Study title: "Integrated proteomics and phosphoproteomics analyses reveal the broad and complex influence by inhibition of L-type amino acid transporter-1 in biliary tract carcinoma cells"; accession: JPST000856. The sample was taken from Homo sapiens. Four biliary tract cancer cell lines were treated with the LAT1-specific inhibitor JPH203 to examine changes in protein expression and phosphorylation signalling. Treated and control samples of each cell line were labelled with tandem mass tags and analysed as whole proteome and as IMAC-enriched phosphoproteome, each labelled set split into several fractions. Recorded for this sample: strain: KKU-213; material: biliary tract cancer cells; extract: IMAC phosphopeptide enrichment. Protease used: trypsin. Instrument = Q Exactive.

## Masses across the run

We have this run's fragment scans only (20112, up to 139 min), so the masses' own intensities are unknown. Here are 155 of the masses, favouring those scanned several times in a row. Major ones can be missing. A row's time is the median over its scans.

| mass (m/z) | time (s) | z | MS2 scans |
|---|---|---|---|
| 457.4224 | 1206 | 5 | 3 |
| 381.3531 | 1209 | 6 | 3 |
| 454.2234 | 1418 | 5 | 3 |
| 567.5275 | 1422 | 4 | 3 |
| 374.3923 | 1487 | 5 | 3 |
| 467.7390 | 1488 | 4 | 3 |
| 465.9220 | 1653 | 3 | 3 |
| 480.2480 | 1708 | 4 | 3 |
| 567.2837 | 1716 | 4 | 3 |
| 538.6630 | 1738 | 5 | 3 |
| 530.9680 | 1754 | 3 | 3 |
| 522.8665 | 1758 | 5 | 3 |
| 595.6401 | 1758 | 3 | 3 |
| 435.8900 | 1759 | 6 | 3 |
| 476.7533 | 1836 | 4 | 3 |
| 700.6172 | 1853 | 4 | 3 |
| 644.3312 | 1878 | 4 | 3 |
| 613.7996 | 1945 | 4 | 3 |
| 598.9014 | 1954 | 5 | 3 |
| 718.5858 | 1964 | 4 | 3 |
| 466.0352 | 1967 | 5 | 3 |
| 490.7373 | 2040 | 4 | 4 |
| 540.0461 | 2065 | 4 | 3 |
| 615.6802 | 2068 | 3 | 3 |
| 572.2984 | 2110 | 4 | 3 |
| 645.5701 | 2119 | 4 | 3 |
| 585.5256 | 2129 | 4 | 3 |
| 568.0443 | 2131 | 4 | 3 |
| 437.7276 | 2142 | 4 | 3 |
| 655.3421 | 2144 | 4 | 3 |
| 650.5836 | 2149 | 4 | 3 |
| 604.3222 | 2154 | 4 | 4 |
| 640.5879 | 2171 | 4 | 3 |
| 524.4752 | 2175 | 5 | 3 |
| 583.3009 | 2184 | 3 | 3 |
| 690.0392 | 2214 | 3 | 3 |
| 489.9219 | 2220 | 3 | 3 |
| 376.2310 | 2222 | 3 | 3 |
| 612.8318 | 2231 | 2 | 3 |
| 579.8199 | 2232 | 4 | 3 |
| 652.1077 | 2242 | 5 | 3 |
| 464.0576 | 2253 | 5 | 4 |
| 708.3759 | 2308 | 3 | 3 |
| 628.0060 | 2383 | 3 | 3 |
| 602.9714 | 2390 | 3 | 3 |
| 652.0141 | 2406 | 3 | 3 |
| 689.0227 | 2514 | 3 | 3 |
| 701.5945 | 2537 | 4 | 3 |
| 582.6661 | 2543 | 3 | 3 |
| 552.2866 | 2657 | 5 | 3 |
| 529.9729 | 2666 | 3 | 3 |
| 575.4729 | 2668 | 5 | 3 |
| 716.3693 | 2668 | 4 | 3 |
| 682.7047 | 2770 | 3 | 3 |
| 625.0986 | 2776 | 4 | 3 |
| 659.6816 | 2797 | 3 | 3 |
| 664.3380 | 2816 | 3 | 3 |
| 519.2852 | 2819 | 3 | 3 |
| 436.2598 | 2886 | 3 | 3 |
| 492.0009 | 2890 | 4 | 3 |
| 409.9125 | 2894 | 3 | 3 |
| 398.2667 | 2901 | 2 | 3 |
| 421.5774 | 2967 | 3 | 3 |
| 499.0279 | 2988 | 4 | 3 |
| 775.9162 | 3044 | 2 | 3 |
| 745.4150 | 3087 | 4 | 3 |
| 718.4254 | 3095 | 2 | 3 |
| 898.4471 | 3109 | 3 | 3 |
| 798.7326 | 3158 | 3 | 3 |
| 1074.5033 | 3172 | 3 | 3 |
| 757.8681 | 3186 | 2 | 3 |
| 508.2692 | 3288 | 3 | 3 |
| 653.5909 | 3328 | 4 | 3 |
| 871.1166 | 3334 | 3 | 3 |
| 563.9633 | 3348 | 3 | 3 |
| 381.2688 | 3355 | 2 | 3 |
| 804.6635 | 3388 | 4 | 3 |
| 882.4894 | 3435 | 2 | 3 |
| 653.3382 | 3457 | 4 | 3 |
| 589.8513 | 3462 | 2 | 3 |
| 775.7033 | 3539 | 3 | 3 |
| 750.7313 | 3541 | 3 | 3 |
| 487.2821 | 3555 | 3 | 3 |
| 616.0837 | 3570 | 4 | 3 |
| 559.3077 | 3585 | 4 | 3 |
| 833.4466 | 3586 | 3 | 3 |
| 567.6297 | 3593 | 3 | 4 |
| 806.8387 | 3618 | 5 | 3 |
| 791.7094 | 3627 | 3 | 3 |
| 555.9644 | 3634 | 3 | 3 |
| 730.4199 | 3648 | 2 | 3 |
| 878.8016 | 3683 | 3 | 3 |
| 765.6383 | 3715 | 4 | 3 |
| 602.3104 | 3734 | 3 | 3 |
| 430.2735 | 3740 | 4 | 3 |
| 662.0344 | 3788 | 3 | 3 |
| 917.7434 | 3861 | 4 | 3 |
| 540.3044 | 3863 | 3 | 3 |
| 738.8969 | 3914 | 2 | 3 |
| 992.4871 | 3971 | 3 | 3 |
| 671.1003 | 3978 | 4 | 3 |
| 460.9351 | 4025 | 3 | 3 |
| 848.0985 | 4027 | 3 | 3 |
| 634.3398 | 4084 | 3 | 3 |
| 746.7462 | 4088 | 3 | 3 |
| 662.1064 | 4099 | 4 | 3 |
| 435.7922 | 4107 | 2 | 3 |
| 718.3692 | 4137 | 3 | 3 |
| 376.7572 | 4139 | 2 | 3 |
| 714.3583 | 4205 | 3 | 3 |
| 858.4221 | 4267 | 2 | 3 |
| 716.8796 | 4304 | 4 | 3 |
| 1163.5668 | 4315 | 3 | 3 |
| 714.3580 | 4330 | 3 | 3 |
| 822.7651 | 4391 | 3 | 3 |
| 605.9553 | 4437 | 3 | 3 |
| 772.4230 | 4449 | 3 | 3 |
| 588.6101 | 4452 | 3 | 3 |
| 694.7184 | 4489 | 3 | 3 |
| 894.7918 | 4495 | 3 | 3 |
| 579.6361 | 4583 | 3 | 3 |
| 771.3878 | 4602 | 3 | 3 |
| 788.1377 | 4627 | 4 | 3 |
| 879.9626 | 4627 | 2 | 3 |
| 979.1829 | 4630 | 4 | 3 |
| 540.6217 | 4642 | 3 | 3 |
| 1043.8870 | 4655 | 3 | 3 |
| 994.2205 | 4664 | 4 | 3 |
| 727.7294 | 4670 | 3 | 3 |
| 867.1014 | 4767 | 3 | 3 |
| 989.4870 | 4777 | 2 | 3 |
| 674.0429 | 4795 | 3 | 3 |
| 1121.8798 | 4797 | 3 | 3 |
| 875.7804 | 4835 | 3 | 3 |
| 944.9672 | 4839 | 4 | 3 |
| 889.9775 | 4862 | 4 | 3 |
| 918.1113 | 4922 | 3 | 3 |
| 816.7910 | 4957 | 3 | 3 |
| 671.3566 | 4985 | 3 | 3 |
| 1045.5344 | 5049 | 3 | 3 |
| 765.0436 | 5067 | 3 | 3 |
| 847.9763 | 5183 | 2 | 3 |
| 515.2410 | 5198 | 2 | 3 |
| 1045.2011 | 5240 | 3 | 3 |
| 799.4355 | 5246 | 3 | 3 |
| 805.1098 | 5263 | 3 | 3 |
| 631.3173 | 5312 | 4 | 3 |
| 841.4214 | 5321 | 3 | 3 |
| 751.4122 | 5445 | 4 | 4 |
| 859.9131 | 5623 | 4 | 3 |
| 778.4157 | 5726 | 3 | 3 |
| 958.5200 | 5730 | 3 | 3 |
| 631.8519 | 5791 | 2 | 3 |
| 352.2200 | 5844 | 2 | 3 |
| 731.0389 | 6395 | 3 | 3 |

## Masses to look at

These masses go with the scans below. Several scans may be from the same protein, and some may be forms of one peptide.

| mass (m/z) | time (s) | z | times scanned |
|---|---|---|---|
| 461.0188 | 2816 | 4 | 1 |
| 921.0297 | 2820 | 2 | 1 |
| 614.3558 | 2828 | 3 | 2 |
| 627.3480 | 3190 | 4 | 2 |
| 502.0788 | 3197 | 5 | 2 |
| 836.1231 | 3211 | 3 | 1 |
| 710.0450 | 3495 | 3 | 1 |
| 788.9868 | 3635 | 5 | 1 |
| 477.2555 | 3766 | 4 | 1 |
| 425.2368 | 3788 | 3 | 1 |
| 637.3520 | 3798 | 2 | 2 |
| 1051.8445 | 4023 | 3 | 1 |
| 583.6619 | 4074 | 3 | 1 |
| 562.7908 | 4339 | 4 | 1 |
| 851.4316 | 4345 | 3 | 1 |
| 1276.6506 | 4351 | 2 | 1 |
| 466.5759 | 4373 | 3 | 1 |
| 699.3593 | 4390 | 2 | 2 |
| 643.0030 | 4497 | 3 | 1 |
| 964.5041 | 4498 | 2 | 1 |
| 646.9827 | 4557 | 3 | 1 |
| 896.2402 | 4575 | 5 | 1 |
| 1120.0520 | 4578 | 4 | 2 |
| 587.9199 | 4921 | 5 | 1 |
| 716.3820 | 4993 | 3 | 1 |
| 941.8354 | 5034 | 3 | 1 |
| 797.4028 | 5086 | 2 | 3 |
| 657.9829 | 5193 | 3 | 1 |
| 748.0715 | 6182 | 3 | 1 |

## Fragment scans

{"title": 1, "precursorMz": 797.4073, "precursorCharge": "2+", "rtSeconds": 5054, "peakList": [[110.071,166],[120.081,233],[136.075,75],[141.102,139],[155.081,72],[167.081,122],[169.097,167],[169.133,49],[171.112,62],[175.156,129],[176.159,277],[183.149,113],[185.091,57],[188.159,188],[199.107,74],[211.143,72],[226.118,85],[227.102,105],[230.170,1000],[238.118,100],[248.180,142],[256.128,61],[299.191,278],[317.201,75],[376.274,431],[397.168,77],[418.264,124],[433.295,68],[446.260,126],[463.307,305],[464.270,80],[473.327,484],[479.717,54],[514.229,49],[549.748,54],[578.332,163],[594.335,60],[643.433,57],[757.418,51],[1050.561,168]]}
Assignment: [TMT6plex]-S[Phospho]FPLFDNSK[TMT6plex] as its M+1 isotope
Estimated probability: 0.90
Competing matches: [TMT6plex]-SFPLFDNS[Phospho]K[TMT6plex] as its M+1 isotope 0.10
Fragment matches, assuming the first: 120.081 imm. F | 230.170 cleaved tag | 376.274 y1 | 397.168 b1 | 446.260 b2-H3PO4 | 463.307 y2

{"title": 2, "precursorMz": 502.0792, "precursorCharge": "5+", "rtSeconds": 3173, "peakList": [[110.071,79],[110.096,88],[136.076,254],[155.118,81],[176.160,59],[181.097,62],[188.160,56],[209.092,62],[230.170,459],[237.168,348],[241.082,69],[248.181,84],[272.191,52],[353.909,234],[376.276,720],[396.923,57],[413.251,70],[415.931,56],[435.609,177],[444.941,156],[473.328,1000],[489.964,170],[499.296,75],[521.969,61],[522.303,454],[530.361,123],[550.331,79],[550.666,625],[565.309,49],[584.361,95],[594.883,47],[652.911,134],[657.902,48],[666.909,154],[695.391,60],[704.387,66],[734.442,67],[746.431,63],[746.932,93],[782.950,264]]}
Assignment: [TMT6plex]-K[TMT6plex]K[TMT6plex]DEGSYS[Phospho]LEEPK[TMT6plex]
Estimated probability: 0.55
Competing matches: [TMT6plex]-K[TMT6plex]K[TMT6plex]DEGS[Phospho]YSLEEPK[TMT6plex] 0.35; [TMT6plex]-K[TMT6plex]K[TMT6plex]DEGSY[Phospho]SLEEPK[TMT6plex] 0.05
Fragment matches, assuming the first: 136.076 imm. Y | 230.170 cleaved tag | 237.168 y2(2+) | 353.909 b3(3+) | 376.276 y1 | 396.923 b4(3+) | 415.931 b5(3+) | 444.941 b6(3+) | 473.328 y2 | 499.296 b7(3+) | 530.361 b3(2+) | 584.361 y3-H2O | 594.883 b4(2+) | 657.902 b6-H2O(2+) | 666.909 b6(2+) | 782.950 b8-H3PO4(2+)

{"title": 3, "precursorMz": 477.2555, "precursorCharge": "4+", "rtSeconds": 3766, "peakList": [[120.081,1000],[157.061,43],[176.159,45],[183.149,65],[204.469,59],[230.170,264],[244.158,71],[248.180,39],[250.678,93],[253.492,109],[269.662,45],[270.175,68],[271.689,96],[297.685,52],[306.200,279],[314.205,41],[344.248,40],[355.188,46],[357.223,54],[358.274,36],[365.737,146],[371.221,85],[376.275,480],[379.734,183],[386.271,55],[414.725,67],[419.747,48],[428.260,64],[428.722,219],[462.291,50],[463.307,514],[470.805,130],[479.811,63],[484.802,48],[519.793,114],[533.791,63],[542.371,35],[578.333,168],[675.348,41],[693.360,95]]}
Assignment: [TMT6plex]-RRS[Phospho]FPLFDN[Deamidated]SK[TMT6plex]
Estimated probability: 0.90
Competing matches: n/a
Fragment matches: 120.081 imm. F | 230.170 cleaved tag | 271.689 b2(2+) | 306.200 b3-H3PO4(2+) | 355.188 b3(2+) | 358.274 a1 | 376.275 y1 | 379.734 b4-H3PO4(2+) | 386.271 b1 | 428.260 b5-H3PO4(2+) | 428.722 b4(2+) | 463.307 y2 | 484.802 b6-H3PO4(2+) | 533.791 b6(2+) | 542.371 b2 | 578.333 y3 | 675.348 y4-H2O | 693.360 y4

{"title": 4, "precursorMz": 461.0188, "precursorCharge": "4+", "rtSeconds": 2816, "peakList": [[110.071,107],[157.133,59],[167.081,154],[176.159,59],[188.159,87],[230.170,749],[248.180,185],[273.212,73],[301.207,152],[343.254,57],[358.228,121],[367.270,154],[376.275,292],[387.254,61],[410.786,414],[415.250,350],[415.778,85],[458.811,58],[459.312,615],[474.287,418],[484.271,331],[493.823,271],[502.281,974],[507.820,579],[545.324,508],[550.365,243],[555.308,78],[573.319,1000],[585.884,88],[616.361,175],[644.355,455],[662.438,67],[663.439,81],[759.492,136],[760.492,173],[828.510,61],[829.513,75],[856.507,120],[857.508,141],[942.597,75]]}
Assignment: [TMT6plex]-AGGSAALS[Phospho]PSK[TMT6plex]K[TMT6plex]
Estimated probability: 0.99
Competing matches: n/a
Fragment matches: 230.170 cleaved tag | 273.212 a1 | 301.207 b1 | 358.228 b2 | 367.270 y2(2+) | 376.275 y1 | 387.254 a3 | 410.786 y3(2+) | 415.250 b3 | 459.312 y4(2+) | 474.287 a4 | 484.271 b4-H2O | 493.823 y5-H3PO4(2+) | 502.281 b4 | 545.324 a5 | 550.365 y6-H3PO4(2+) | 555.308 b5-H2O | 573.319 b5 | 585.884 y7-H3PO4(2+) | 616.361 a6 | 644.355 b6

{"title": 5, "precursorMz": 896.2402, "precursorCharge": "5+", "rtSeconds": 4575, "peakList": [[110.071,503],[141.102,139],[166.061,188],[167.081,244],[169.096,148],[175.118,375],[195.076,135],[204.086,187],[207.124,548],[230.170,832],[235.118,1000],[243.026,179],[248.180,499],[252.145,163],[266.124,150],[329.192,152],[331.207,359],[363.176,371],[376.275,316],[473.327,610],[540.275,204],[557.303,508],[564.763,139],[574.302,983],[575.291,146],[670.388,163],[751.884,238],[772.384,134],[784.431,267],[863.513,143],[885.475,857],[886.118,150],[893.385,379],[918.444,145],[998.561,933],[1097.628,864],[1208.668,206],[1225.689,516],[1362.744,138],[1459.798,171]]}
Assignment: [TMT6plex]-SSTS[Phospho]PC[Carbamidomethyl]GTSK[TMT6plex]S[Phospho]PNREWEVLQPAPHQVITNLPEGVR
Estimated probability: 0.35
Competing matches: [TMT6plex]-SST[Phospho]SPC[Carbamidomethyl]GTSK[TMT6plex]S[Phospho]PNREWEVLQPAPHQVITNLPEGVR 0.10; [TMT6plex]-SSTS[Phospho]PC[Carbamidomethyl]GTS[Phospho]K[TMT6plex]SPNREWEVLQPAPHQVITNLPEGVR 0.10; [TMT6plex]-SSTS[Phospho]PC[Carbamidomethyl]GT[Phospho]SK[TMT6plex]SPNREWEVLQPAPHQVITNLPEGVR 0.10
Fragment matches, assuming the first: 110.071 imm. H | 141.102 internal PA-CO | 169.096 internal PA | 175.118 y1 | 207.124 internal PH-CO | 230.170 cleaved tag | 235.118 internal PH | 266.124 internal HQ | 331.207 y3 | 363.176 internal PHQ | 540.275 y5-NH3 | 557.303 y5 | 574.302 b4-H3PO4 | 670.388 y6 | 784.431 y7 | 885.475 y8 | 998.561 y9 | 1097.628 y10 | 1208.668 y11-NH3 | 1225.689 y11 | 1362.744 y12 | 1459.798 y13

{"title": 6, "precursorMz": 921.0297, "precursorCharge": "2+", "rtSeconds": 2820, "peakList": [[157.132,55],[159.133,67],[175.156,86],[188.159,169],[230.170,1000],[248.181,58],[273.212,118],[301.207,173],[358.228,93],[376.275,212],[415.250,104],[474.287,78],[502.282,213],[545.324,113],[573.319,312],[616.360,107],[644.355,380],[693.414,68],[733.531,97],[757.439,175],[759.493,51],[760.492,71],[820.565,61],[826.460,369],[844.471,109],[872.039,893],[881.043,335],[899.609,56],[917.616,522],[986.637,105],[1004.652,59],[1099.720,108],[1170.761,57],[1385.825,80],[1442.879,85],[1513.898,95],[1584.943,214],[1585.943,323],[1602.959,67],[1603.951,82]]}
Same neutral mass as scan 4, in a different charge state and at about the same time. The peaks in common include that scan's b1, b2, b3, b4, b5, b6 and y1.
Assignment: [TMT6plex]-AGGSAALS[Phospho]PSK[TMT6plex]K[TMT6plex]
Estimated probability: 0.99
Competing matches: n/a
Fragment matches: 230.170 cleaved tag | 273.212 a1 | 301.207 b1 | 358.228 b2 | 376.275 y1 | 415.250 b3 | 474.287 a4 | 502.282 b4 | 545.324 a5 | 573.319 b5 | 616.360 a6 | 644.355 b6 | 733.531 y2 | 757.439 b7 | 820.565 y3 | 826.460 b8-H3PO4 | 872.039 precursor-H3PO4(2+) | 899.609 y4-H2O | 917.616 y4 | 986.637 y5-H3PO4 | 1099.720 y6-H3PO4 | 1170.761 y7-H3PO4 | 1442.879 y11-H3PO4

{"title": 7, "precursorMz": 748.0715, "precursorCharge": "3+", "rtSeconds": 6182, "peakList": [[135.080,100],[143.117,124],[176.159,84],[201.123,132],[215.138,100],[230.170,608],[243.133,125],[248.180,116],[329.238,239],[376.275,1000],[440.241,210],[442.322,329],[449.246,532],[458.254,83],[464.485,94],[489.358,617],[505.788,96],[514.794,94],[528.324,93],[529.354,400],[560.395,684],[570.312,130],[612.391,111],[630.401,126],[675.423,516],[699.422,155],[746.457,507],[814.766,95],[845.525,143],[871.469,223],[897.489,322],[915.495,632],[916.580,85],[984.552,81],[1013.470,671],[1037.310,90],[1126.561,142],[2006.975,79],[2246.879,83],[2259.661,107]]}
Assignment: [TMT6plex]-VLSTS[Phospho]TDLEAAVADALK[TMT6plex]
Estimated probability: 0.75
Competing matches: [TMT6plex]-VLSTST[Phospho]DLEAAVADALK[TMT6plex] 0.20
Fragment matches, assuming the first: 201.123 internal LS | 215.138 internal LE-CO | 230.170 cleaved tag | 243.133 internal LE | 329.238 b1 | 376.275 y1 | 442.322 b2 | 489.358 y2 | 529.354 b3 | 560.395 y3 | 612.391 b4-H2O | 630.401 b4 | 675.423 y4 | 699.422 b5-H3PO4 | 746.457 y5 | 845.525 y6 | 915.495 b7-H3PO4 | 1013.470 b7 | 1126.561 b8

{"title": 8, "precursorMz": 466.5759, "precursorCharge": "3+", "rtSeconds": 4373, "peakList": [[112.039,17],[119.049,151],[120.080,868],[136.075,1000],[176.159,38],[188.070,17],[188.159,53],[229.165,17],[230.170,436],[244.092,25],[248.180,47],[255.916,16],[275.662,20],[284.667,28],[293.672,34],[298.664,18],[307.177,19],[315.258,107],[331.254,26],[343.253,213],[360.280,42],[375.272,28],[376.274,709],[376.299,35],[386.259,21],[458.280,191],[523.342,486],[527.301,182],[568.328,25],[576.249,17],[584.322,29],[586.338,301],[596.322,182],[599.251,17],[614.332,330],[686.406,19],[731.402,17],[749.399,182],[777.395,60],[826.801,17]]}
Assignment: [TMT6plex]-LDS[Phospho]SYFK[TMT6plex]
Estimated probability: 0.85
Competing matches: [TMT6plex]-LDSS[Phospho]YFK[TMT6plex] 0.15
Fragment matches, assuming the first: 120.080 imm. F | 136.075 imm. Y | 230.170 cleaved tag | 315.258 a1 | 343.253 b1 | 376.274 y1 | 458.280 b2 | 523.342 y2 | 527.301 b3-H3PO4 | 614.332 b4-H3PO4 | 686.406 y3 | 777.395 b5-H3PO4

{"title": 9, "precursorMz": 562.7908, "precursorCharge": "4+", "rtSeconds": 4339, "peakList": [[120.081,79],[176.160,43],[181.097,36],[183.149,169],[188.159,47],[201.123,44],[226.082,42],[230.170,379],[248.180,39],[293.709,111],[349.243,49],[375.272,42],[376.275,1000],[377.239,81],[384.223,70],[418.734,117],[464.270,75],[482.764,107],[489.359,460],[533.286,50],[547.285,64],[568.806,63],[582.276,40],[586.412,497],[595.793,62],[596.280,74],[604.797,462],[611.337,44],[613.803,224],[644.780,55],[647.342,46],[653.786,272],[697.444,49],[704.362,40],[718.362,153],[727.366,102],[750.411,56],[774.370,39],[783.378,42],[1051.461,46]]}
Assignment: [TMT6plex]-FSFRS[Phospho]QEDLNEPIK[TMT6plex]
Estimated probability: 0.99
Competing matches: n/a
Fragment matches: 120.081 imm. F | 230.170 cleaved tag | 293.709 y3(2+) | 349.243 a1 | 376.275 y1 | 377.239 b1 | 384.223 b4(2+) | 418.734 b5-H3PO4(2+) | 464.270 b2 | 482.764 b6-H3PO4(2+) | 489.359 y2 | 547.285 b7-H3PO4(2+) | 586.412 y3 | 604.797 b8-H3PO4(2+) | 611.337 b3 | 644.780 b8-H2O(2+) | 653.786 b8(2+) | 697.444 y4-H2O | 718.362 b10-H3PO4(2+) | 750.411 b4-NH3

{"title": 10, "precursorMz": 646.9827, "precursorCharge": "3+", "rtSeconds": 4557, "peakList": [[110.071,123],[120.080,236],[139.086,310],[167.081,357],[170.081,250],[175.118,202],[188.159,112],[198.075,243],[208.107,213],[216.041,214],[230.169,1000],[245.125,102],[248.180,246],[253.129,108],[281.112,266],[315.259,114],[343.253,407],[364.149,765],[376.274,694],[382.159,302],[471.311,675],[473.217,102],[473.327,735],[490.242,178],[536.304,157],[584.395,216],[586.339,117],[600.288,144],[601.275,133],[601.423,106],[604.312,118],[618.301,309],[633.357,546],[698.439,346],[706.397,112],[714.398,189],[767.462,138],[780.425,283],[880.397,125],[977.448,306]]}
Assignment: [TMT6plex]-LQINS[Phospho]PPFDQPMSR
Estimated probability: 0.99
Competing matches: n/a
Fragment matches: 120.080 imm. F | 175.118 y1 | 230.169 cleaved tag | 245.125 y2-NH3 | 315.259 a1 | 343.253 b1 | 471.311 b2 | 473.217 y4-NH3 | 490.242 y4 | 584.395 b3 | 600.288 y5-H2O | 601.275 y5-NH3 | 618.301 y5 | 698.439 b4 | 767.462 b5-H3PO4 | 880.397 y7 | 977.448 y8

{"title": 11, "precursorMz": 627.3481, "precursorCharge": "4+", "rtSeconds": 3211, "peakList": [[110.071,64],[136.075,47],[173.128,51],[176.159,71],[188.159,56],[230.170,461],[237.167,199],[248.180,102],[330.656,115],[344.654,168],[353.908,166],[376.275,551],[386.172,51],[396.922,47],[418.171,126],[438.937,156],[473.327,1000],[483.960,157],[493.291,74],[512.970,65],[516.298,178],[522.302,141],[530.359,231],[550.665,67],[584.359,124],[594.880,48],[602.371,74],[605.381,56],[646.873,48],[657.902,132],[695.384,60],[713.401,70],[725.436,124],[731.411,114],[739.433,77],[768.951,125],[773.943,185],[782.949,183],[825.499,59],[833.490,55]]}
Assignment: [TMT6plex]-K[TMT6plex]K[TMT6plex]DEGS[Phospho]YSLEEPK[TMT6plex]
Estimated probability: 0.98
Competing matches: n/a
Fragment matches: 136.075 imm. Y | 230.170 cleaved tag | 237.167 y2(2+) | 353.908 b3(3+) | 376.275 y1 | 396.922 b4(3+) | 473.327 y2 | 530.359 b3(2+) | 584.359 y3-H2O | 594.880 b4(2+) | 602.371 y3 | 657.902 b6-H3PO4(2+) | 713.401 y4-H2O | 731.411 y4 | 739.433 b7-H3PO4(2+) | 782.949 b8-H3PO4(2+)

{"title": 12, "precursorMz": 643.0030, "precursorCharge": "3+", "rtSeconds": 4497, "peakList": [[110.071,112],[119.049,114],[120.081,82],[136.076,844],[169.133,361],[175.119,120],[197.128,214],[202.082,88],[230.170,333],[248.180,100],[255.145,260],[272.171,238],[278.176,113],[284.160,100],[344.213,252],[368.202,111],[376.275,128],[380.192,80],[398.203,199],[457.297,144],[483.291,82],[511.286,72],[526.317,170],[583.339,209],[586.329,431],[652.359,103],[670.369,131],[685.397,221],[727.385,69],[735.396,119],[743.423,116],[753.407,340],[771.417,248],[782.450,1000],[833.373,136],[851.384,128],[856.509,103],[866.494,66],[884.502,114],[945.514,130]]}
Assignment: [TMT6plex]-NLS[Phospho]GSTLYPVSNIPR
Estimated probability: 0.90
Competing matches: [TMT6plex]-NLSGS[Phospho]TLYPVSNIPR 0.05
Fragment matches, assuming the first: 136.076 imm. Y | 169.133 internal PV-CO | 175.119 y1 | 197.128 internal PV | 202.082 internal SN | 230.170 cleaved tag | 255.145 y2-NH3 | 272.171 y2 | 284.160 internal PVS | 344.213 b1 | 398.203 internal PVSN | 457.297 b2 | 511.286 internal PVSNI | 526.317 b3-H3PO4 | 583.339 b4-H3PO4 | 586.329 y5 | 652.359 y12(2+) | 670.369 b5-H3PO4 | 685.397 y6 | 771.417 b6-H3PO4 | 782.450 y7 | 851.384 b6-H2O | 884.502 b7-H3PO4 | 945.514 y8

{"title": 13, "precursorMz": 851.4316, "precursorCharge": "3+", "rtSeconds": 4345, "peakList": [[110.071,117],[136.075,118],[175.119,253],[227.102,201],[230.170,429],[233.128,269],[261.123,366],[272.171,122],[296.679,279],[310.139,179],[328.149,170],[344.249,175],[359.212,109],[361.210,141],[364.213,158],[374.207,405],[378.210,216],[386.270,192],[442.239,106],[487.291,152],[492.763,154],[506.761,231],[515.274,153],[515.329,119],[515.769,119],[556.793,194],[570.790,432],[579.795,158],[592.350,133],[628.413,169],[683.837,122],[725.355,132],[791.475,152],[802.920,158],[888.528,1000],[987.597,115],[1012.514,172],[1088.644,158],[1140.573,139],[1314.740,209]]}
Assignment: [TMT6plex]-RHS[Phospho]YAGEQPETVPYLLLNR
Estimated probability: 0.99
Competing matches: n/a
Fragment matches: 110.071 imm. H | 136.075 imm. Y | 175.119 y1 | 227.102 internal PE | 230.170 cleaved tag | 233.128 internal PY-CO | 261.123 internal PY | 296.679 b3-H3PO4(2+) | 310.139 internal PET-H2O | 328.149 internal PET | 374.207 internal PYL | 378.210 b4-H3PO4(2+) | 386.270 b1 | 442.239 b6-H3PO4(2+) | 487.291 internal PYLL | 506.761 b7-H3PO4(2+) | 515.329 y4 | 570.790 b8-H3PO4(2+) | 592.350 b3-H3PO4 | 628.413 y5 | 683.837 b10-H3PO4(2+) | 791.475 y6 | 888.528 y7 | 987.597 y8 | 1012.514 b7-H3PO4 | 1088.644 y9 | 1140.573 b8-H3PO4 | 1314.740 y11

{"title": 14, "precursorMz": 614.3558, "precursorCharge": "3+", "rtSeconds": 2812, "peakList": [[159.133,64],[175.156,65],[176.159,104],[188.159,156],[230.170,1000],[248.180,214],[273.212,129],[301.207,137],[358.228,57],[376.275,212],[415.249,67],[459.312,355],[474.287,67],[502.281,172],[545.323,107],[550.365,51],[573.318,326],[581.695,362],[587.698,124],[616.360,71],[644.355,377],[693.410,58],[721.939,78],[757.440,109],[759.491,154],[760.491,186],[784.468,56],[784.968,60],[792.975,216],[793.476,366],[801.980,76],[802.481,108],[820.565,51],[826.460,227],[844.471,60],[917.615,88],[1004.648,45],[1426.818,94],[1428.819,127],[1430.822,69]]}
The same neutral mass as scan 4, in a different charge state and at about the same time. Shared peaks include scan 4's b1, b2, b3, b4, b5, b6, y1 and y4(2+).
Assignment: [TMT6plex]-AGGSAALS[Phospho]PSK[TMT6plex]K[TMT6plex]
Estimated probability: 0.99
Competing matches: n/a
Fragment matches: 230.170 cleaved tag | 273.212 a1 | 301.207 b1 | 358.228 b2 | 376.275 y1 | 415.249 b3 | 459.312 y4(2+) | 474.287 a4 | 502.281 b4 | 545.323 a5 | 550.365 y6-H3PO4(2+) | 573.318 b5 | 581.695 precursor-H3PO4(3+) | 616.360 a6 | 644.355 b6 | 721.939 y11-H3PO4(2+) | 757.440 b7 | 820.565 y3 | 826.460 b8-H3PO4 | 917.615 y4

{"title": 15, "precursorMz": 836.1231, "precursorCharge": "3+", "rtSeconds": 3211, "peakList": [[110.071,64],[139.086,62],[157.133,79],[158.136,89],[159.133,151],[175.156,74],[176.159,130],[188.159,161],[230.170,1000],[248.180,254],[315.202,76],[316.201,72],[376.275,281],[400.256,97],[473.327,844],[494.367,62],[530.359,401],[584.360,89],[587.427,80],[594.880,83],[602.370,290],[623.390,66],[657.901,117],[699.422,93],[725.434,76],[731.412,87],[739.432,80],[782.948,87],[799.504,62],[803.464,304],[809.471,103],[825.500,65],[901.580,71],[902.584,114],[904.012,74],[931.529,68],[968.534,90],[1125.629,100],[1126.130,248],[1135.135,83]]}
Same neutral mass as scan 11, at another charge and at about the same time. Shared peaks include scan 11's b3(2+), b4(2+), y1, y2, y3 and y4.
Assignment: [TMT6plex]-K[TMT6plex]K[TMT6plex]DEGS[Phospho]YSLEEPK[TMT6plex]
Estimated probability: 0.99
Competing matches: n/a
Fragment matches: 230.170 cleaved tag | 376.275 y1 | 473.327 y2 | 530.359 b3(2+) | 584.360 y3-H2O | 587.427 b1 | 594.880 b4(2+) | 602.370 y3 | 623.390 b5(2+) | 657.901 b6-H3PO4(2+) | 731.412 y4 | 739.432 b7-H3PO4(2+) | 782.948 b8-H3PO4(2+) | 803.464 precursor-H3PO4(3+) | 904.012 b10-H3PO4(2+) | 931.529 y6 | 968.534 b11-H3PO4(2+)

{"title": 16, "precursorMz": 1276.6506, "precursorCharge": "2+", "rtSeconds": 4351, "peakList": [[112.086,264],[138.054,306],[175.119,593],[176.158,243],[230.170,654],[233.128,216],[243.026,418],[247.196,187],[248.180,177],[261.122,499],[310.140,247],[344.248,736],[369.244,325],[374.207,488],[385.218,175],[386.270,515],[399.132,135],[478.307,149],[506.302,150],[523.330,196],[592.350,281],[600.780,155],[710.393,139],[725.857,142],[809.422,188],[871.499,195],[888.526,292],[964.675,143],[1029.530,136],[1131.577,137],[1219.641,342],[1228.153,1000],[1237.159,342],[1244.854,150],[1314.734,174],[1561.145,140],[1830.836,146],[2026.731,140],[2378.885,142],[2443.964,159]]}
The same neutral mass as scan 13, in a different charge state and at about the same time. Recurring here: that scan's b1, y1, y7 and y11.
Assignment: [TMT6plex]-RHS[Phospho]YAGEQPETVPYLLLNR
Estimated probability: 0.90
Competing matches: n/a
Fragment matches: 112.086 imm. R-NH3 | 175.119 y1 | 230.170 cleaved tag | 374.207 internal PYL | 385.218 y3-NH3 | 386.270 b1 | 506.302 b2-NH3 | 523.330 b2 | 592.350 b3-H3PO4 | 871.499 y7-NH3 | 888.526 y7 | 1314.734 y11

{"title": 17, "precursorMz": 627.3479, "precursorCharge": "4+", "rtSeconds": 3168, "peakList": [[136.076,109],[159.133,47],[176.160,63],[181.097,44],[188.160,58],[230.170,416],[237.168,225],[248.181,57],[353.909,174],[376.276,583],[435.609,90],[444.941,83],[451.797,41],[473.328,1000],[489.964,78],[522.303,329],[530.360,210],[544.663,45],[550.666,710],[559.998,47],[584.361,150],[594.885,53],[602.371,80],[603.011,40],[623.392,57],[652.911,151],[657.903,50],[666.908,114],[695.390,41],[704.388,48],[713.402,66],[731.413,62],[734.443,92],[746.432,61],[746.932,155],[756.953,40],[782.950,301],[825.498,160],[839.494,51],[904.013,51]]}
The same precursor as scan 11. Shared peaks include that scan's b3(2+), b3(3+), b4(2+), y1, y2, y2(2+), y3 and y4.
Assignment: [TMT6plex]-K[TMT6plex]K[TMT6plex]DEGS[Phospho]YSLEEPK[TMT6plex]
Estimated probability: 0.50
Competing matches: [TMT6plex]-K[TMT6plex]K[TMT6plex]DEGSYS[Phospho]LEEPK[TMT6plex] 0.45
Fragment matches, assuming the first: 136.076 imm. Y | 230.170 cleaved tag | 237.168 y2(2+) | 353.909 b3(3+) | 376.276 y1 | 473.328 y2 | 530.360 b3(2+) | 584.361 y3-H2O | 594.885 b4(2+) | 602.371 y3 | 623.392 b5(2+) | 657.903 b6-H3PO4(2+) | 713.402 y4-H2O | 731.413 y4 | 782.950 b8-H3PO4(2+) | 839.494 b9-H3PO4(2+) | 904.013 b10-H3PO4(2+)

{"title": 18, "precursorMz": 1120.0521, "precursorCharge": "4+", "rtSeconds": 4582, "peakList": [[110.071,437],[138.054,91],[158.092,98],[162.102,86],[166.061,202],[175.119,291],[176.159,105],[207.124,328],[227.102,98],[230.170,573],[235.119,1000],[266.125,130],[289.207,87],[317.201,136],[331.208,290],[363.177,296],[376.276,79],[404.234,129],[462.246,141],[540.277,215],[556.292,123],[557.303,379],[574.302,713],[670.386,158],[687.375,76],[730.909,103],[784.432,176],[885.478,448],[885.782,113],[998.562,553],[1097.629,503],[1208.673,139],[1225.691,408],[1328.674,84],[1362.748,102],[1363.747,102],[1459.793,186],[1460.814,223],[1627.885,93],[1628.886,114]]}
Assignment: [TMT6plex]-SSTS[Phospho]PC[Carbamidomethyl]GTSK[TMT6plex]S[Phospho]PNREWEVLQPAPHQVITNLPEGVR
Estimated probability: 0.50
Competing matches: [TMT6plex]-SSTS[Phospho]PC[Carbamidomethyl]GTS[Phospho]K[TMT6plex]SPNREWEVLQPAPHQVITNLPEGVR 0.10; [TMT6plex]-SST[Phospho]SPC[Carbamidomethyl]GTSK[TMT6plex]S[Phospho]PNREWEVLQPAPHQVITNLPEGVR 0.10; [TMT6plex]-SSTS[Phospho]PC[Carbamidomethyl]GT[Phospho]SK[TMT6plex]SPNREWEVLQPAPHQVITNLPEGVR 0.10
Fragment matches, assuming the first: 110.071 imm. H | 158.092 y1-NH3 | 175.119 y1 | 207.124 internal PH-CO | 227.102 internal PE | 230.170 cleaved tag | 235.119 internal PH | 266.125 internal HQ | 289.207 a1 | 317.201 b1 | 331.208 y3 | 363.177 internal PHQ | 404.234 b2 | 462.246 internal PHQV | 540.277 y5-NH3 | 557.303 y5 | 574.302 b4-H3PO4 | 670.386 y6 | 784.432 y7 | 885.478 y8 | 998.562 y9 | 1097.629 y10 | 1225.691 y11 | 1362.748 y12 | 1363.747 y12 M+1 | 1459.793 y13 | 1627.885 y15 | 1628.886 y15 M+1

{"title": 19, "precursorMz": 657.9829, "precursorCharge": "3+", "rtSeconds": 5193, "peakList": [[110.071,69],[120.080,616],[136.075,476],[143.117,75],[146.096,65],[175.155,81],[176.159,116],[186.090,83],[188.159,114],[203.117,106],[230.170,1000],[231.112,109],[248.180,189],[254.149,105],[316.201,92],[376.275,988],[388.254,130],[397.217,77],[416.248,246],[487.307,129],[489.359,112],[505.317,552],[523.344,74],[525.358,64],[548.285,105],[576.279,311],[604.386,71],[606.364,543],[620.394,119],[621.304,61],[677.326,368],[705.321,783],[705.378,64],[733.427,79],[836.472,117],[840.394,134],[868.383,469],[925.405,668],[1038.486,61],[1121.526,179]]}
Assignment: [TMT6plex]-WC[Carbamidomethyl]EYGLT[Phospho]FTEK[TMT6plex]
Estimated probability: 0.95
Competing matches: n/a
Fragment matches: 120.080 imm. F | 136.075 imm. Y | 230.170 cleaved tag | 376.275 y1 | 388.254 a1 | 416.248 b1 | 487.307 y2-H2O | 505.317 y2 | 548.285 a2 | 576.279 b2 | 606.364 y3 | 677.326 a3 | 705.321 b3 | 836.472 y5-H3PO4 | 840.394 a4 | 868.383 b4 | 925.405 b5 | 1038.486 b6 | 1121.526 b7-H3PO4

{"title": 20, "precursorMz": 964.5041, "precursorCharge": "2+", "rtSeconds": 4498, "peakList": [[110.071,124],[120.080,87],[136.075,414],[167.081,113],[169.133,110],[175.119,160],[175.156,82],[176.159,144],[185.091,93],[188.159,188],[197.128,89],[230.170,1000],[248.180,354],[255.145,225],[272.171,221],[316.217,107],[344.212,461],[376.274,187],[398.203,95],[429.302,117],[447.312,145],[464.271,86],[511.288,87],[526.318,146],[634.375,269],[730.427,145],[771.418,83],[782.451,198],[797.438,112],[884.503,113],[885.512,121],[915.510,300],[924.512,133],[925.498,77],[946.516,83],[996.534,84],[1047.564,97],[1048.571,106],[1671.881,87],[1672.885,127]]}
Assignment: [TMT6plex]-NLS[Phospho]GSTLYPVSNIPR as its M+1 isotope
Estimated probability: 0.80
Competing matches: [TMT6plex]-NLSGS[Phospho]TLYPVSNIPR as its M+1 isotope 0.10; [TMT6plex]-NLSGST[Phospho]LYPVSNIPR as its M+1 isotope 0.05
Fragment matches, assuming the first: 136.075 imm. Y | 175.119 y1 | 230.170 cleaved tag | 255.145 y2-NH3 | 272.171 y2 | 316.217 a1 | 344.212 b1 | 398.203 internal PVSN | 429.302 a2 | 511.288 internal PVSNI | 526.318 b3-H3PO4 | 771.418 b6-H3PO4 | 782.451 y7 | 884.503 b7-H3PO4 | 885.512 b7-H3PO4 M+1 | 1047.564 b8-H3PO4 | 1048.571 b8-H3PO4 M+1

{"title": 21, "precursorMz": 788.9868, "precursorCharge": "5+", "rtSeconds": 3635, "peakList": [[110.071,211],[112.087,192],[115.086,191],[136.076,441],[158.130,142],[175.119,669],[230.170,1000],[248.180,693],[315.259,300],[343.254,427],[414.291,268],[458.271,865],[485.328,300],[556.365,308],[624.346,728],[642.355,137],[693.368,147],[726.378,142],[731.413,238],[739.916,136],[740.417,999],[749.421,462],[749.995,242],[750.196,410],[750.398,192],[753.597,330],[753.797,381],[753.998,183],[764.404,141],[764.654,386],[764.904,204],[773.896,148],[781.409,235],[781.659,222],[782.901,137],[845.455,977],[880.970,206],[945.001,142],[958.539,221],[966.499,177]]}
Assignment: [TMT6plex]-IAAASSDLYLRPGSEQPGRPGSHGYVRS[Phospho]PS[Phospho]PSVR
Estimated probability: 0.50
Competing matches: [TMT6plex]-IAAASSDLYLRPGSEQPGRPGS[Phospho]HGYVRSPS[Phospho]PSVR 0.05; [TMT6plex]-IAAASSDLYLRPGSEQPGRPGS[Phospho]HGYVRS[Phospho]PSPSVR 0.05
Fragment matches, assuming the first: 110.071 imm. H | 112.087 imm. R-NH3 | 136.076 imm. Y | 175.119 y1 | 230.170 cleaved tag | 315.259 a1 | 343.254 b1 | 414.291 b2 | 458.271 y4 | 485.328 b3 | 556.365 b4 | 624.346 y6-H3PO4 | 845.455 b7 | 880.970 b15(2+) | 945.001 b16(2+) | 958.539 b8

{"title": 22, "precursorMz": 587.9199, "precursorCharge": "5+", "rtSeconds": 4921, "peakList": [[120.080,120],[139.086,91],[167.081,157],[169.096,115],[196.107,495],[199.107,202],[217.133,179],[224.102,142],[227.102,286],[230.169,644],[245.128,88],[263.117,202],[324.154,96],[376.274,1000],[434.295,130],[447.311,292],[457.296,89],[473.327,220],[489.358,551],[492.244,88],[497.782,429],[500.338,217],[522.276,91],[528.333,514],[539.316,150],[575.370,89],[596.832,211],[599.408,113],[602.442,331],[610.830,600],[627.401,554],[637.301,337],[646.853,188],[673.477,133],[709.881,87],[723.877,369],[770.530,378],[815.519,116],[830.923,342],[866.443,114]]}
Assignment: [TMT6plex]-YEDK[TMT6plex]PEPEVDALGS[Phospho]PPALLK[TMT6plex]
Estimated probability: 0.99
Competing matches: n/a
Fragment matches: 169.096 internal PA | 199.107 internal PE-CO | 227.102 internal PE | 230.169 cleaved tag | 324.154 internal PEP | 376.274 y1 | 434.295 y6(2+) | 489.358 y2 | 497.782 b4(2+) | 522.276 b2 | 602.442 y3 | 610.830 b6(2+) | 637.301 b3 | 673.477 y4 | 723.877 b8(2+) | 770.530 y5 | 830.923 b10(2+) | 866.443 b11(2+)

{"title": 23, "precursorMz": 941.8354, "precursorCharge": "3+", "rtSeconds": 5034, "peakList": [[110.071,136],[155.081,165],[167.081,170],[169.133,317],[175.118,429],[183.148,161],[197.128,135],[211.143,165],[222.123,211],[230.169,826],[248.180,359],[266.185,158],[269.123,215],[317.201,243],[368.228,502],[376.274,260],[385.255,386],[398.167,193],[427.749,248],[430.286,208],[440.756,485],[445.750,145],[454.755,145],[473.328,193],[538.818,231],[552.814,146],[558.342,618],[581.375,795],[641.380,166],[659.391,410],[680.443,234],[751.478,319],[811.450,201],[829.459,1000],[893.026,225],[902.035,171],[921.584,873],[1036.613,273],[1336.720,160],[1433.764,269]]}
Assignment: [TMT6plex]-SLQTTS[Phospho]PPVVAPGNEN[Deamidated]GLAVPVPLR
Estimated probability: 0.90
Competing matches: n/a
Fragment matches: 155.081 internal PG | 169.133 internal PV-CO | 175.118 y1 | 183.148 internal PL-CO | 197.128 internal PV | 211.143 internal PL | 230.169 cleaved tag | 269.123 internal PGN | 317.201 b1 | 368.228 y3-NH3 | 385.255 y3 | 398.167 internal PGNE | 430.286 b2 | 558.342 b3 | 581.375 y5 | 641.380 b4-H2O | 659.391 b4 | 680.443 y6 | 751.478 y7 | 829.459 b6-H3PO4 | 921.584 y9 | 1036.613 y10 | 1336.720 y13 | 1433.764 y14

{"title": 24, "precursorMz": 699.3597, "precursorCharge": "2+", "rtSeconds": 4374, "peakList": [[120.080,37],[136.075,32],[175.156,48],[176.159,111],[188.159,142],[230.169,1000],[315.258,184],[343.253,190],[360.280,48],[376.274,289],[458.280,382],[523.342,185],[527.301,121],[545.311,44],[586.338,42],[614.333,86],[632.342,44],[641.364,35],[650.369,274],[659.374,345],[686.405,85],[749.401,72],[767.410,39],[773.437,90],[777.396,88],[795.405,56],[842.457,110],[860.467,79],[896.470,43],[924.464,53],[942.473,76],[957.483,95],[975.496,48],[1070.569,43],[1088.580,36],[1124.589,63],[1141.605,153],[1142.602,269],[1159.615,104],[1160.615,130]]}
Same neutral mass as scan 8, in a different charge state and at about the same time. The peaks in common include scan 8's b1, b2, y1, y2 and y3.
Assignment: [TMT6plex]-LDS[Phospho]SYFK[TMT6plex]
Estimated probability: 0.80
Competing matches: [TMT6plex]-LDSS[Phospho]YFK[TMT6plex] 0.20
Fragment matches, assuming the first: 120.080 imm. F | 136.075 imm. Y | 230.169 cleaved tag | 315.258 a1 | 343.253 b1 | 376.274 y1 | 458.280 b2 | 523.342 y2 | 527.301 b3-H3PO4 | 614.333 b4-H3PO4 | 650.369 precursor-H3PO4(2+) | 686.405 y3 | 773.437 y4 | 777.396 b5-H3PO4 | 842.457 y5-H3PO4 | 924.464 b6-H3PO4 | 957.483 y6-H3PO4

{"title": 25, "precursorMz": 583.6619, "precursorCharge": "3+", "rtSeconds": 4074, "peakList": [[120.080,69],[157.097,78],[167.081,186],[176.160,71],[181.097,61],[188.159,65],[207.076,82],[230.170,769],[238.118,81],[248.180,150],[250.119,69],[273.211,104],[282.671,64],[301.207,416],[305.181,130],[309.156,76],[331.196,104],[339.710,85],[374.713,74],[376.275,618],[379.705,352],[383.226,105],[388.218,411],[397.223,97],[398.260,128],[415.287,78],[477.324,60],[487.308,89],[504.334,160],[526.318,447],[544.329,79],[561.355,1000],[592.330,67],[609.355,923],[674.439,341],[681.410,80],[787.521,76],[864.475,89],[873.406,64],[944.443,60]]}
Assignment: [TMT6plex]-APQT[Phospho]PSALLGQK[TMT6plex]
Estimated probability: 0.99
Competing matches: n/a
Fragment matches: 230.170 cleaved tag | 273.211 a1 | 301.207 b1 | 376.275 y1 | 398.260 b2 | 487.308 y2-NH3 | 504.334 y2 | 526.318 b3 | 544.329 y3-NH3 | 561.355 y3 | 609.355 b4-H3PO4 | 674.439 y4 | 787.521 y5 | 864.475 b7-H3PO4 | 873.406 b6-H2O | 944.443 b7-H2O

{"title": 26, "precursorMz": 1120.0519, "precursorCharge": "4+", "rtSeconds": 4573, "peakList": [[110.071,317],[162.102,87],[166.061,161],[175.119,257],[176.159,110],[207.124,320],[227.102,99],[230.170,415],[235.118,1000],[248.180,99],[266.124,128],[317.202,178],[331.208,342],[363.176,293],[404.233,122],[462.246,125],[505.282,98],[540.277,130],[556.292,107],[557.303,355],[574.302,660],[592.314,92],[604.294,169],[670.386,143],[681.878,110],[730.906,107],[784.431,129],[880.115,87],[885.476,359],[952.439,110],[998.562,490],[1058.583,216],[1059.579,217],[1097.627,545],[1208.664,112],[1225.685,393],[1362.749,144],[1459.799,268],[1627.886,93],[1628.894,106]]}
Assignment: [TMT6plex]-SSTS[Phospho]PC[Carbamidomethyl]GTSK[TMT6plex]S[Phospho]PNREWEVLQPAPHQVITNLPEGVR
Estimated probability: 0.35
Competing matches: [TMT6plex]-SSTSPC[Carbamidomethyl]GTS[Phospho]K[TMT6plex]S[Phospho]PNREWEVLQPAPHQVITNLPEGVR 0.20; [TMT6plex]-SSTSPC[Carbamidomethyl]GT[Phospho]SK[TMT6plex]S[Phospho]PNREWEVLQPAPHQVITNLPEGVR 0.20; [TMT6plex]-SSTS[Phospho]PC[Carbamidomethyl]GTS[Phospho]K[TMT6plex]SPNREWEVLQPAPHQVITNLPEGVR 0.10
Fragment matches, assuming the first: 110.071 imm. H | 175.119 y1 | 207.124 internal PH-CO | 227.102 internal PE | 230.170 cleaved tag | 235.118 internal PH | 266.124 internal HQ | 317.202 b1 | 331.208 y3 | 363.176 internal PHQ | 404.233 b2 | 462.246 internal PHQV | 505.282 b3 | 540.277 y5-NH3 | 557.303 y5 | 574.302 b4-H3PO4 | 670.386 y6 | 681.878 y12(2+) | 784.431 y7 | 885.476 y8 | 998.562 y9 | 1097.627 y10 | 1208.664 y11-NH3 | 1225.685 y11 | 1362.749 y12 | 1459.799 y13 | 1627.886 y15 | 1628.894 y15 M+1

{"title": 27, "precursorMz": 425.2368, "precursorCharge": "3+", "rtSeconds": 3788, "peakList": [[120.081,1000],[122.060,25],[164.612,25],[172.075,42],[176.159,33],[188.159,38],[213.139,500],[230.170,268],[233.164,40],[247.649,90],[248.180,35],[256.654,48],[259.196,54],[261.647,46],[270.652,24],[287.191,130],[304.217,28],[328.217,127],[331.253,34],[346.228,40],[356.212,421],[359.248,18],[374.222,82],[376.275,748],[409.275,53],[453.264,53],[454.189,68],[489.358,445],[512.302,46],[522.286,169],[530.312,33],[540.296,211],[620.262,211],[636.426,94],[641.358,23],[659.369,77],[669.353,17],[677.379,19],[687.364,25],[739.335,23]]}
Assignment: [TMT6plex]-GS[Phospho]PSFLK[TMT6plex]
Estimated probability: 0.99
Competing matches: n/a
Fragment matches: 120.081 imm. F | 230.170 cleaved tag | 259.196 a1 | 287.191 b1 | 356.212 b2-H3PO4 | 359.248 y1-NH3 | 376.275 y1 | 453.264 b3-H3PO4 | 454.189 b2 | 489.358 y2 | 540.296 b4-H3PO4 | 620.262 b4-H2O | 636.426 y3 | 687.364 b5-H3PO4

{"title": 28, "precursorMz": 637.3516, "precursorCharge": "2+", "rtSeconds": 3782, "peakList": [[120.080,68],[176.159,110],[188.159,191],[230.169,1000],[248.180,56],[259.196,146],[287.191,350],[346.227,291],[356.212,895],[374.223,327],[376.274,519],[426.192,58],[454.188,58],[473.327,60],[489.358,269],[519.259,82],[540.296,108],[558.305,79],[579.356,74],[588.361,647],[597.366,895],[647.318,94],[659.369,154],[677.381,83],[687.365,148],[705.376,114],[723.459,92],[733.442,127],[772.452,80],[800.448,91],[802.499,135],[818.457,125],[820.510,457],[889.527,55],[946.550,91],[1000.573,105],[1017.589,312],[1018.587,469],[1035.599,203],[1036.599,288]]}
The same neutral mass as scan 27, at another charge and at about the same time. Shared peaks include that scan's b1, b2, y1 and y2.
Assignment: [TMT6plex]-GS[Phospho]PSFLK[TMT6plex]
Estimated probability: 0.99
Competing matches: n/a
Fragment matches: 120.080 imm. F | 230.169 cleaved tag | 259.196 a1 | 287.191 b1 | 356.212 b2-H3PO4 | 376.274 y1 | 426.192 a2 | 454.188 b2 | 489.358 y2 | 540.296 b4-H3PO4 | 588.361 precursor-H3PO4(2+) | 687.365 b5-H3PO4 | 723.459 y4 | 800.448 b6-H3PO4 | 802.499 y5-H2O | 820.510 y5 | 889.527 y6-H3PO4

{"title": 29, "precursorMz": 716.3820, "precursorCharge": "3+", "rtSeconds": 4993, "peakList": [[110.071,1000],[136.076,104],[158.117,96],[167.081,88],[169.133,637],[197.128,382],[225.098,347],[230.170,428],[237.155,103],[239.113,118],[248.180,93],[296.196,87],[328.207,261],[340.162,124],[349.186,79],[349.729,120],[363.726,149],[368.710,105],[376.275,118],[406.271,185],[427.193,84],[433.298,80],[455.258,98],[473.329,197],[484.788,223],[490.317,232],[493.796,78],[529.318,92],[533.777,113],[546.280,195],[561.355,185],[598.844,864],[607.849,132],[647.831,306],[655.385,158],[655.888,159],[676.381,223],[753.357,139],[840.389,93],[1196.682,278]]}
Assignment: [TMT6plex]-SRLS[Phospho]AIEIDIPVVSHTT
Estimated probability: 0.85
Competing matches: n/a
Fragment matches: 110.071 imm. H | 169.133 internal PV-CO | 197.128 internal PV | 225.098 internal SH | 230.170 cleaved tag | 237.155 b2(2+) | 239.113 internal HT | 296.196 internal PVV | 328.207 b4-H3PO4(2+) | 340.162 y3-H2O | 363.726 b5-H3PO4(2+) | 427.193 y4-H2O | 484.788 b7-H3PO4(2+) | 533.777 b7(2+) | 598.844 b9-H3PO4(2+) | 647.831 b9(2+) | 655.385 b10-H3PO4(2+) | 655.888 b10-H3PO4(2+) M+1 | 1196.682 b9-H3PO4

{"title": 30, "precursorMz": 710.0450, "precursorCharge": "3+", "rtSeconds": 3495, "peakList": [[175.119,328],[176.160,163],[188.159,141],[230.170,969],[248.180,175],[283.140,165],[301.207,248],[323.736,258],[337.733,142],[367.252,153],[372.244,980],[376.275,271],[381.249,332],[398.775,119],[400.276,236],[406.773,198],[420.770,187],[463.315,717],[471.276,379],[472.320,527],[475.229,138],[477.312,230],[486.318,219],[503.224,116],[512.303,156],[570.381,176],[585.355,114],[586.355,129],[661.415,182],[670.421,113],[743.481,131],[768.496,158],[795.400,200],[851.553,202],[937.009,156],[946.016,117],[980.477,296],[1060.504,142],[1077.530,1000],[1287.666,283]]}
Assignment: [TMT6plex]-SK[TMT6plex]S[Phospho]PIPGQGYLGTER
Estimated probability: 0.98
Competing matches: n/a
Fragment matches: 175.119 y1 | 230.170 cleaved tag | 283.140 internal PGQ | 337.733 b2(2+) | 372.244 b3-H3PO4(2+) | 420.770 b4-H3PO4(2+) | 477.312 b5-H3PO4(2+) | 503.224 internal PGQGY | 743.481 b3-H3PO4 | 795.400 y7 | 980.477 y9 | 1060.504 y10-NH3 | 1077.530 y10 | 1287.666 y12

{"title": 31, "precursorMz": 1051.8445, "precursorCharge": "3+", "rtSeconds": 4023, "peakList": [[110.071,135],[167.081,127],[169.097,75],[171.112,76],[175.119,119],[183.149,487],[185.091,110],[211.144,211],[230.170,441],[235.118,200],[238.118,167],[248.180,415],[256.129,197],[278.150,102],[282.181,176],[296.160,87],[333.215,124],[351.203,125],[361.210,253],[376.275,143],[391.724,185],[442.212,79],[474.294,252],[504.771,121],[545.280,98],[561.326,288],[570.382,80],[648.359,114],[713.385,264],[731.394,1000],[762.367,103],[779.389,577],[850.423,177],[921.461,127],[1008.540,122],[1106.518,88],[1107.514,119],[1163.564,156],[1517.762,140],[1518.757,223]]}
Assignment: [TMT6plex]-MLSST[Phospho]PPTPIAC[Carbamidomethyl]APSAVNQAAPHQQNR
Estimated probability: 0.85
Competing matches: n/a
Fragment matches: 110.071 imm. H | 167.081 internal PS-H2O | 169.097 internal AP | 171.112 internal AV | 175.119 y1 | 183.149 internal PI-CO | 185.091 internal PS | 211.144 internal PI | 230.170 cleaved tag | 235.118 internal PH | 238.118 internal APS-H2O | 256.129 internal APS | 278.150 internal PPT-H2O | 282.181 internal PIA | 296.160 internal PPT | 333.215 a1 | 361.210 b1 | 442.212 internal PIAC[Carbamidomethyl] | 474.294 b2 | 545.280 y4 | 561.326 b3 | 648.359 b4 | 731.394 b5-H3PO4 | 762.367 y6-NH3 | 779.389 y6 | 850.423 y7 | 921.461 y8 | 1106.518 b8-H2O | 1107.514 b8-H2O M+1 | 1163.564 y10 | 1517.762 y14 | 1518.757 y14 M+1

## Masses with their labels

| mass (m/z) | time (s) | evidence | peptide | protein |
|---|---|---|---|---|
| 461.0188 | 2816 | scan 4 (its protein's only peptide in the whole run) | [TMT6plex]-AGGSAALS[Phospho]PSK[TMT6plex]K[TMT6plex] | H1-10 (rests on one peptide) |
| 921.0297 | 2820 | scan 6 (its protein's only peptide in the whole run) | [TMT6plex]-AGGSAALS[Phospho]PSK[TMT6plex]K[TMT6plex] | H1-10 (rests on one peptide) |
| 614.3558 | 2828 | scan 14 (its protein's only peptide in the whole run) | [TMT6plex]-AGGSAALS[Phospho]PSK[TMT6plex]K[TMT6plex] | H1-10 (rests on one peptide) |
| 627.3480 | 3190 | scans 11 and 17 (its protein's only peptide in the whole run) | [TMT6plex]-K[TMT6plex]K[TMT6plex]DEGS[Phospho]YSLEEPK[TMT6plex] | SDC1 (rests on one peptide) |
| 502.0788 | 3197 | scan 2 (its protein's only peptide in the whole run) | [TMT6plex]-K[TMT6plex]K[TMT6plex]DEGSYS[Phospho]LEEPK[TMT6plex] (site uncertain) | SDC1 (rests on one peptide) |
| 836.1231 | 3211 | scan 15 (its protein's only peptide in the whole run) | [TMT6plex]-K[TMT6plex]K[TMT6plex]DEGS[Phospho]YSLEEPK[TMT6plex] | SDC1 (rests on one peptide) |
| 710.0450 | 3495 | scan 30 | [TMT6plex]-SK[TMT6plex]S[Phospho]PIPGQGYLGTER | NCOR1 |
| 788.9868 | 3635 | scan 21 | [TMT6plex]-IAAASSDLYLRPGSEQPGRPGSHGYVRS[Phospho]PS[Phospho]PSVR (uncertain) | NCOR1, if the peptide is right |
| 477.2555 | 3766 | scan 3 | [TMT6plex]-RRS[Phospho]FPLFDN[Deamidated]SK[TMT6plex] | FAM83B |
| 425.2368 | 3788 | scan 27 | [TMT6plex]-GS[Phospho]PSFLK[TMT6plex] | FAM83B |
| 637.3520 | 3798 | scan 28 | [TMT6plex]-GS[Phospho]PSFLK[TMT6plex] | FAM83B |
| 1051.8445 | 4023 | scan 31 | [TMT6plex]-MLSST[Phospho]PPTPIAC[Carbamidomethyl]APSAVNQAAPHQQNR | NCOR1 |
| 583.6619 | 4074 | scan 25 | [TMT6plex]-APQT[Phospho]PSALLGQK[TMT6plex] | RFX7 |
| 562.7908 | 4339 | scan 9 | [TMT6plex]-FSFRS[Phospho]QEDLNEPIK[TMT6plex] | CLASP1 |
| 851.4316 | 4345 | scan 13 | [TMT6plex]-RHS[Phospho]YAGEQPETVPYLLLNR | FAM83B |
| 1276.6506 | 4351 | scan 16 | [TMT6plex]-RHS[Phospho]YAGEQPETVPYLLLNR | FAM83B |
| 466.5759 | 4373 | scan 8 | [TMT6plex]-LDS[Phospho]SYFK[TMT6plex] (site uncertain) | FAM83B |
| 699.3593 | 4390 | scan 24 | [TMT6plex]-LDS[Phospho]SYFK[TMT6plex] (site uncertain) | FAM83B |
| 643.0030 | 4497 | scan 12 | [TMT6plex]-NLS[Phospho]GSTLYPVSNIPR (site uncertain) | RFX7 |
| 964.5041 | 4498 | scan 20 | [TMT6plex]-NLS[Phospho]GSTLYPVSNIPR as its M+1 isotope (site uncertain) | RFX7 |
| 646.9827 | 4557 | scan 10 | [TMT6plex]-LQINS[Phospho]PPFDQPMSR | CDK17 |
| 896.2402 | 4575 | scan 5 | [TMT6plex]-SSTS[Phospho]PC[Carbamidomethyl]GTSK[TMT6plex]S[Phospho]PNREWEVLQPAPHQVITNLPEGVR (only a guess) | NCOR1, if the peptide is right |
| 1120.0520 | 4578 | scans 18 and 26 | [TMT6plex]-SSTS[Phospho]PC[Carbamidomethyl]GTSK[TMT6plex]S[Phospho]PNREWEVLQPAPHQVITNLPEGVR (only a guess) | NCOR1, if the peptide is right |
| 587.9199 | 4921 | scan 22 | [TMT6plex]-YEDK[TMT6plex]PEPEVDALGS[Phospho]PPALLK[TMT6plex] | CRYBG3 |
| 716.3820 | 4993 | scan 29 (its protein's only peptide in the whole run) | [TMT6plex]-SRLS[Phospho]AIEIDIPVVSHTT | CLDN12 (rests on one peptide) |
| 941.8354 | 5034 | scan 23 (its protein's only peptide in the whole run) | [TMT6plex]-SLQTTS[Phospho]PPVVAPGNEN[Deamidated]GLAVPVPLR | STK10 (rests on one peptide) |
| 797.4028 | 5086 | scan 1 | [TMT6plex]-S[Phospho]FPLFDNSK[TMT6plex] as its M+1 isotope (site uncertain) | FAM83B |
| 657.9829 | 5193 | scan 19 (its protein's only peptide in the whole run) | [TMT6plex]-WC[Carbamidomethyl]EYGLT[Phospho]FTEK[TMT6plex] | VDAC2 (rests on one peptide) |
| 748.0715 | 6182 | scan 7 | [TMT6plex]-VLSTS[Phospho]TDLEAAVADALK[TMT6plex] (site uncertain) | CLASP1 |

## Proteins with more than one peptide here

- Scans 1, 3, 8, 13, 16, 24, 27 and 28: 5 peptides of Protein FAM83B (FAM83B, Q5T0W9). These scans cover residues 332-338, 386-404, 662-672 and 763-769 of its 1011 residues.
- Scans 7 and 9: 2 peptides of CLIP-associating protein 1 (CLASP1, Q7Z460). These scans cover residues 793-809 and 1192-1205 of its 1538 residues.
- Scans 12, 20 and 25: 2 peptides of DNA-binding protein RFX7 (RFX7, Q2KHR2). These scans cover residues 561-572 and 1176-1190 of its 1460 residues.
- Scans 30 and 31: 2 peptides of Nuclear receptor corepressor 1 (NCOR1, O75376). These scans cover residues 2335-2349 and 2392-2418 of its 2440 residues. Scans 5, 18, 21 and 26 may belong here too.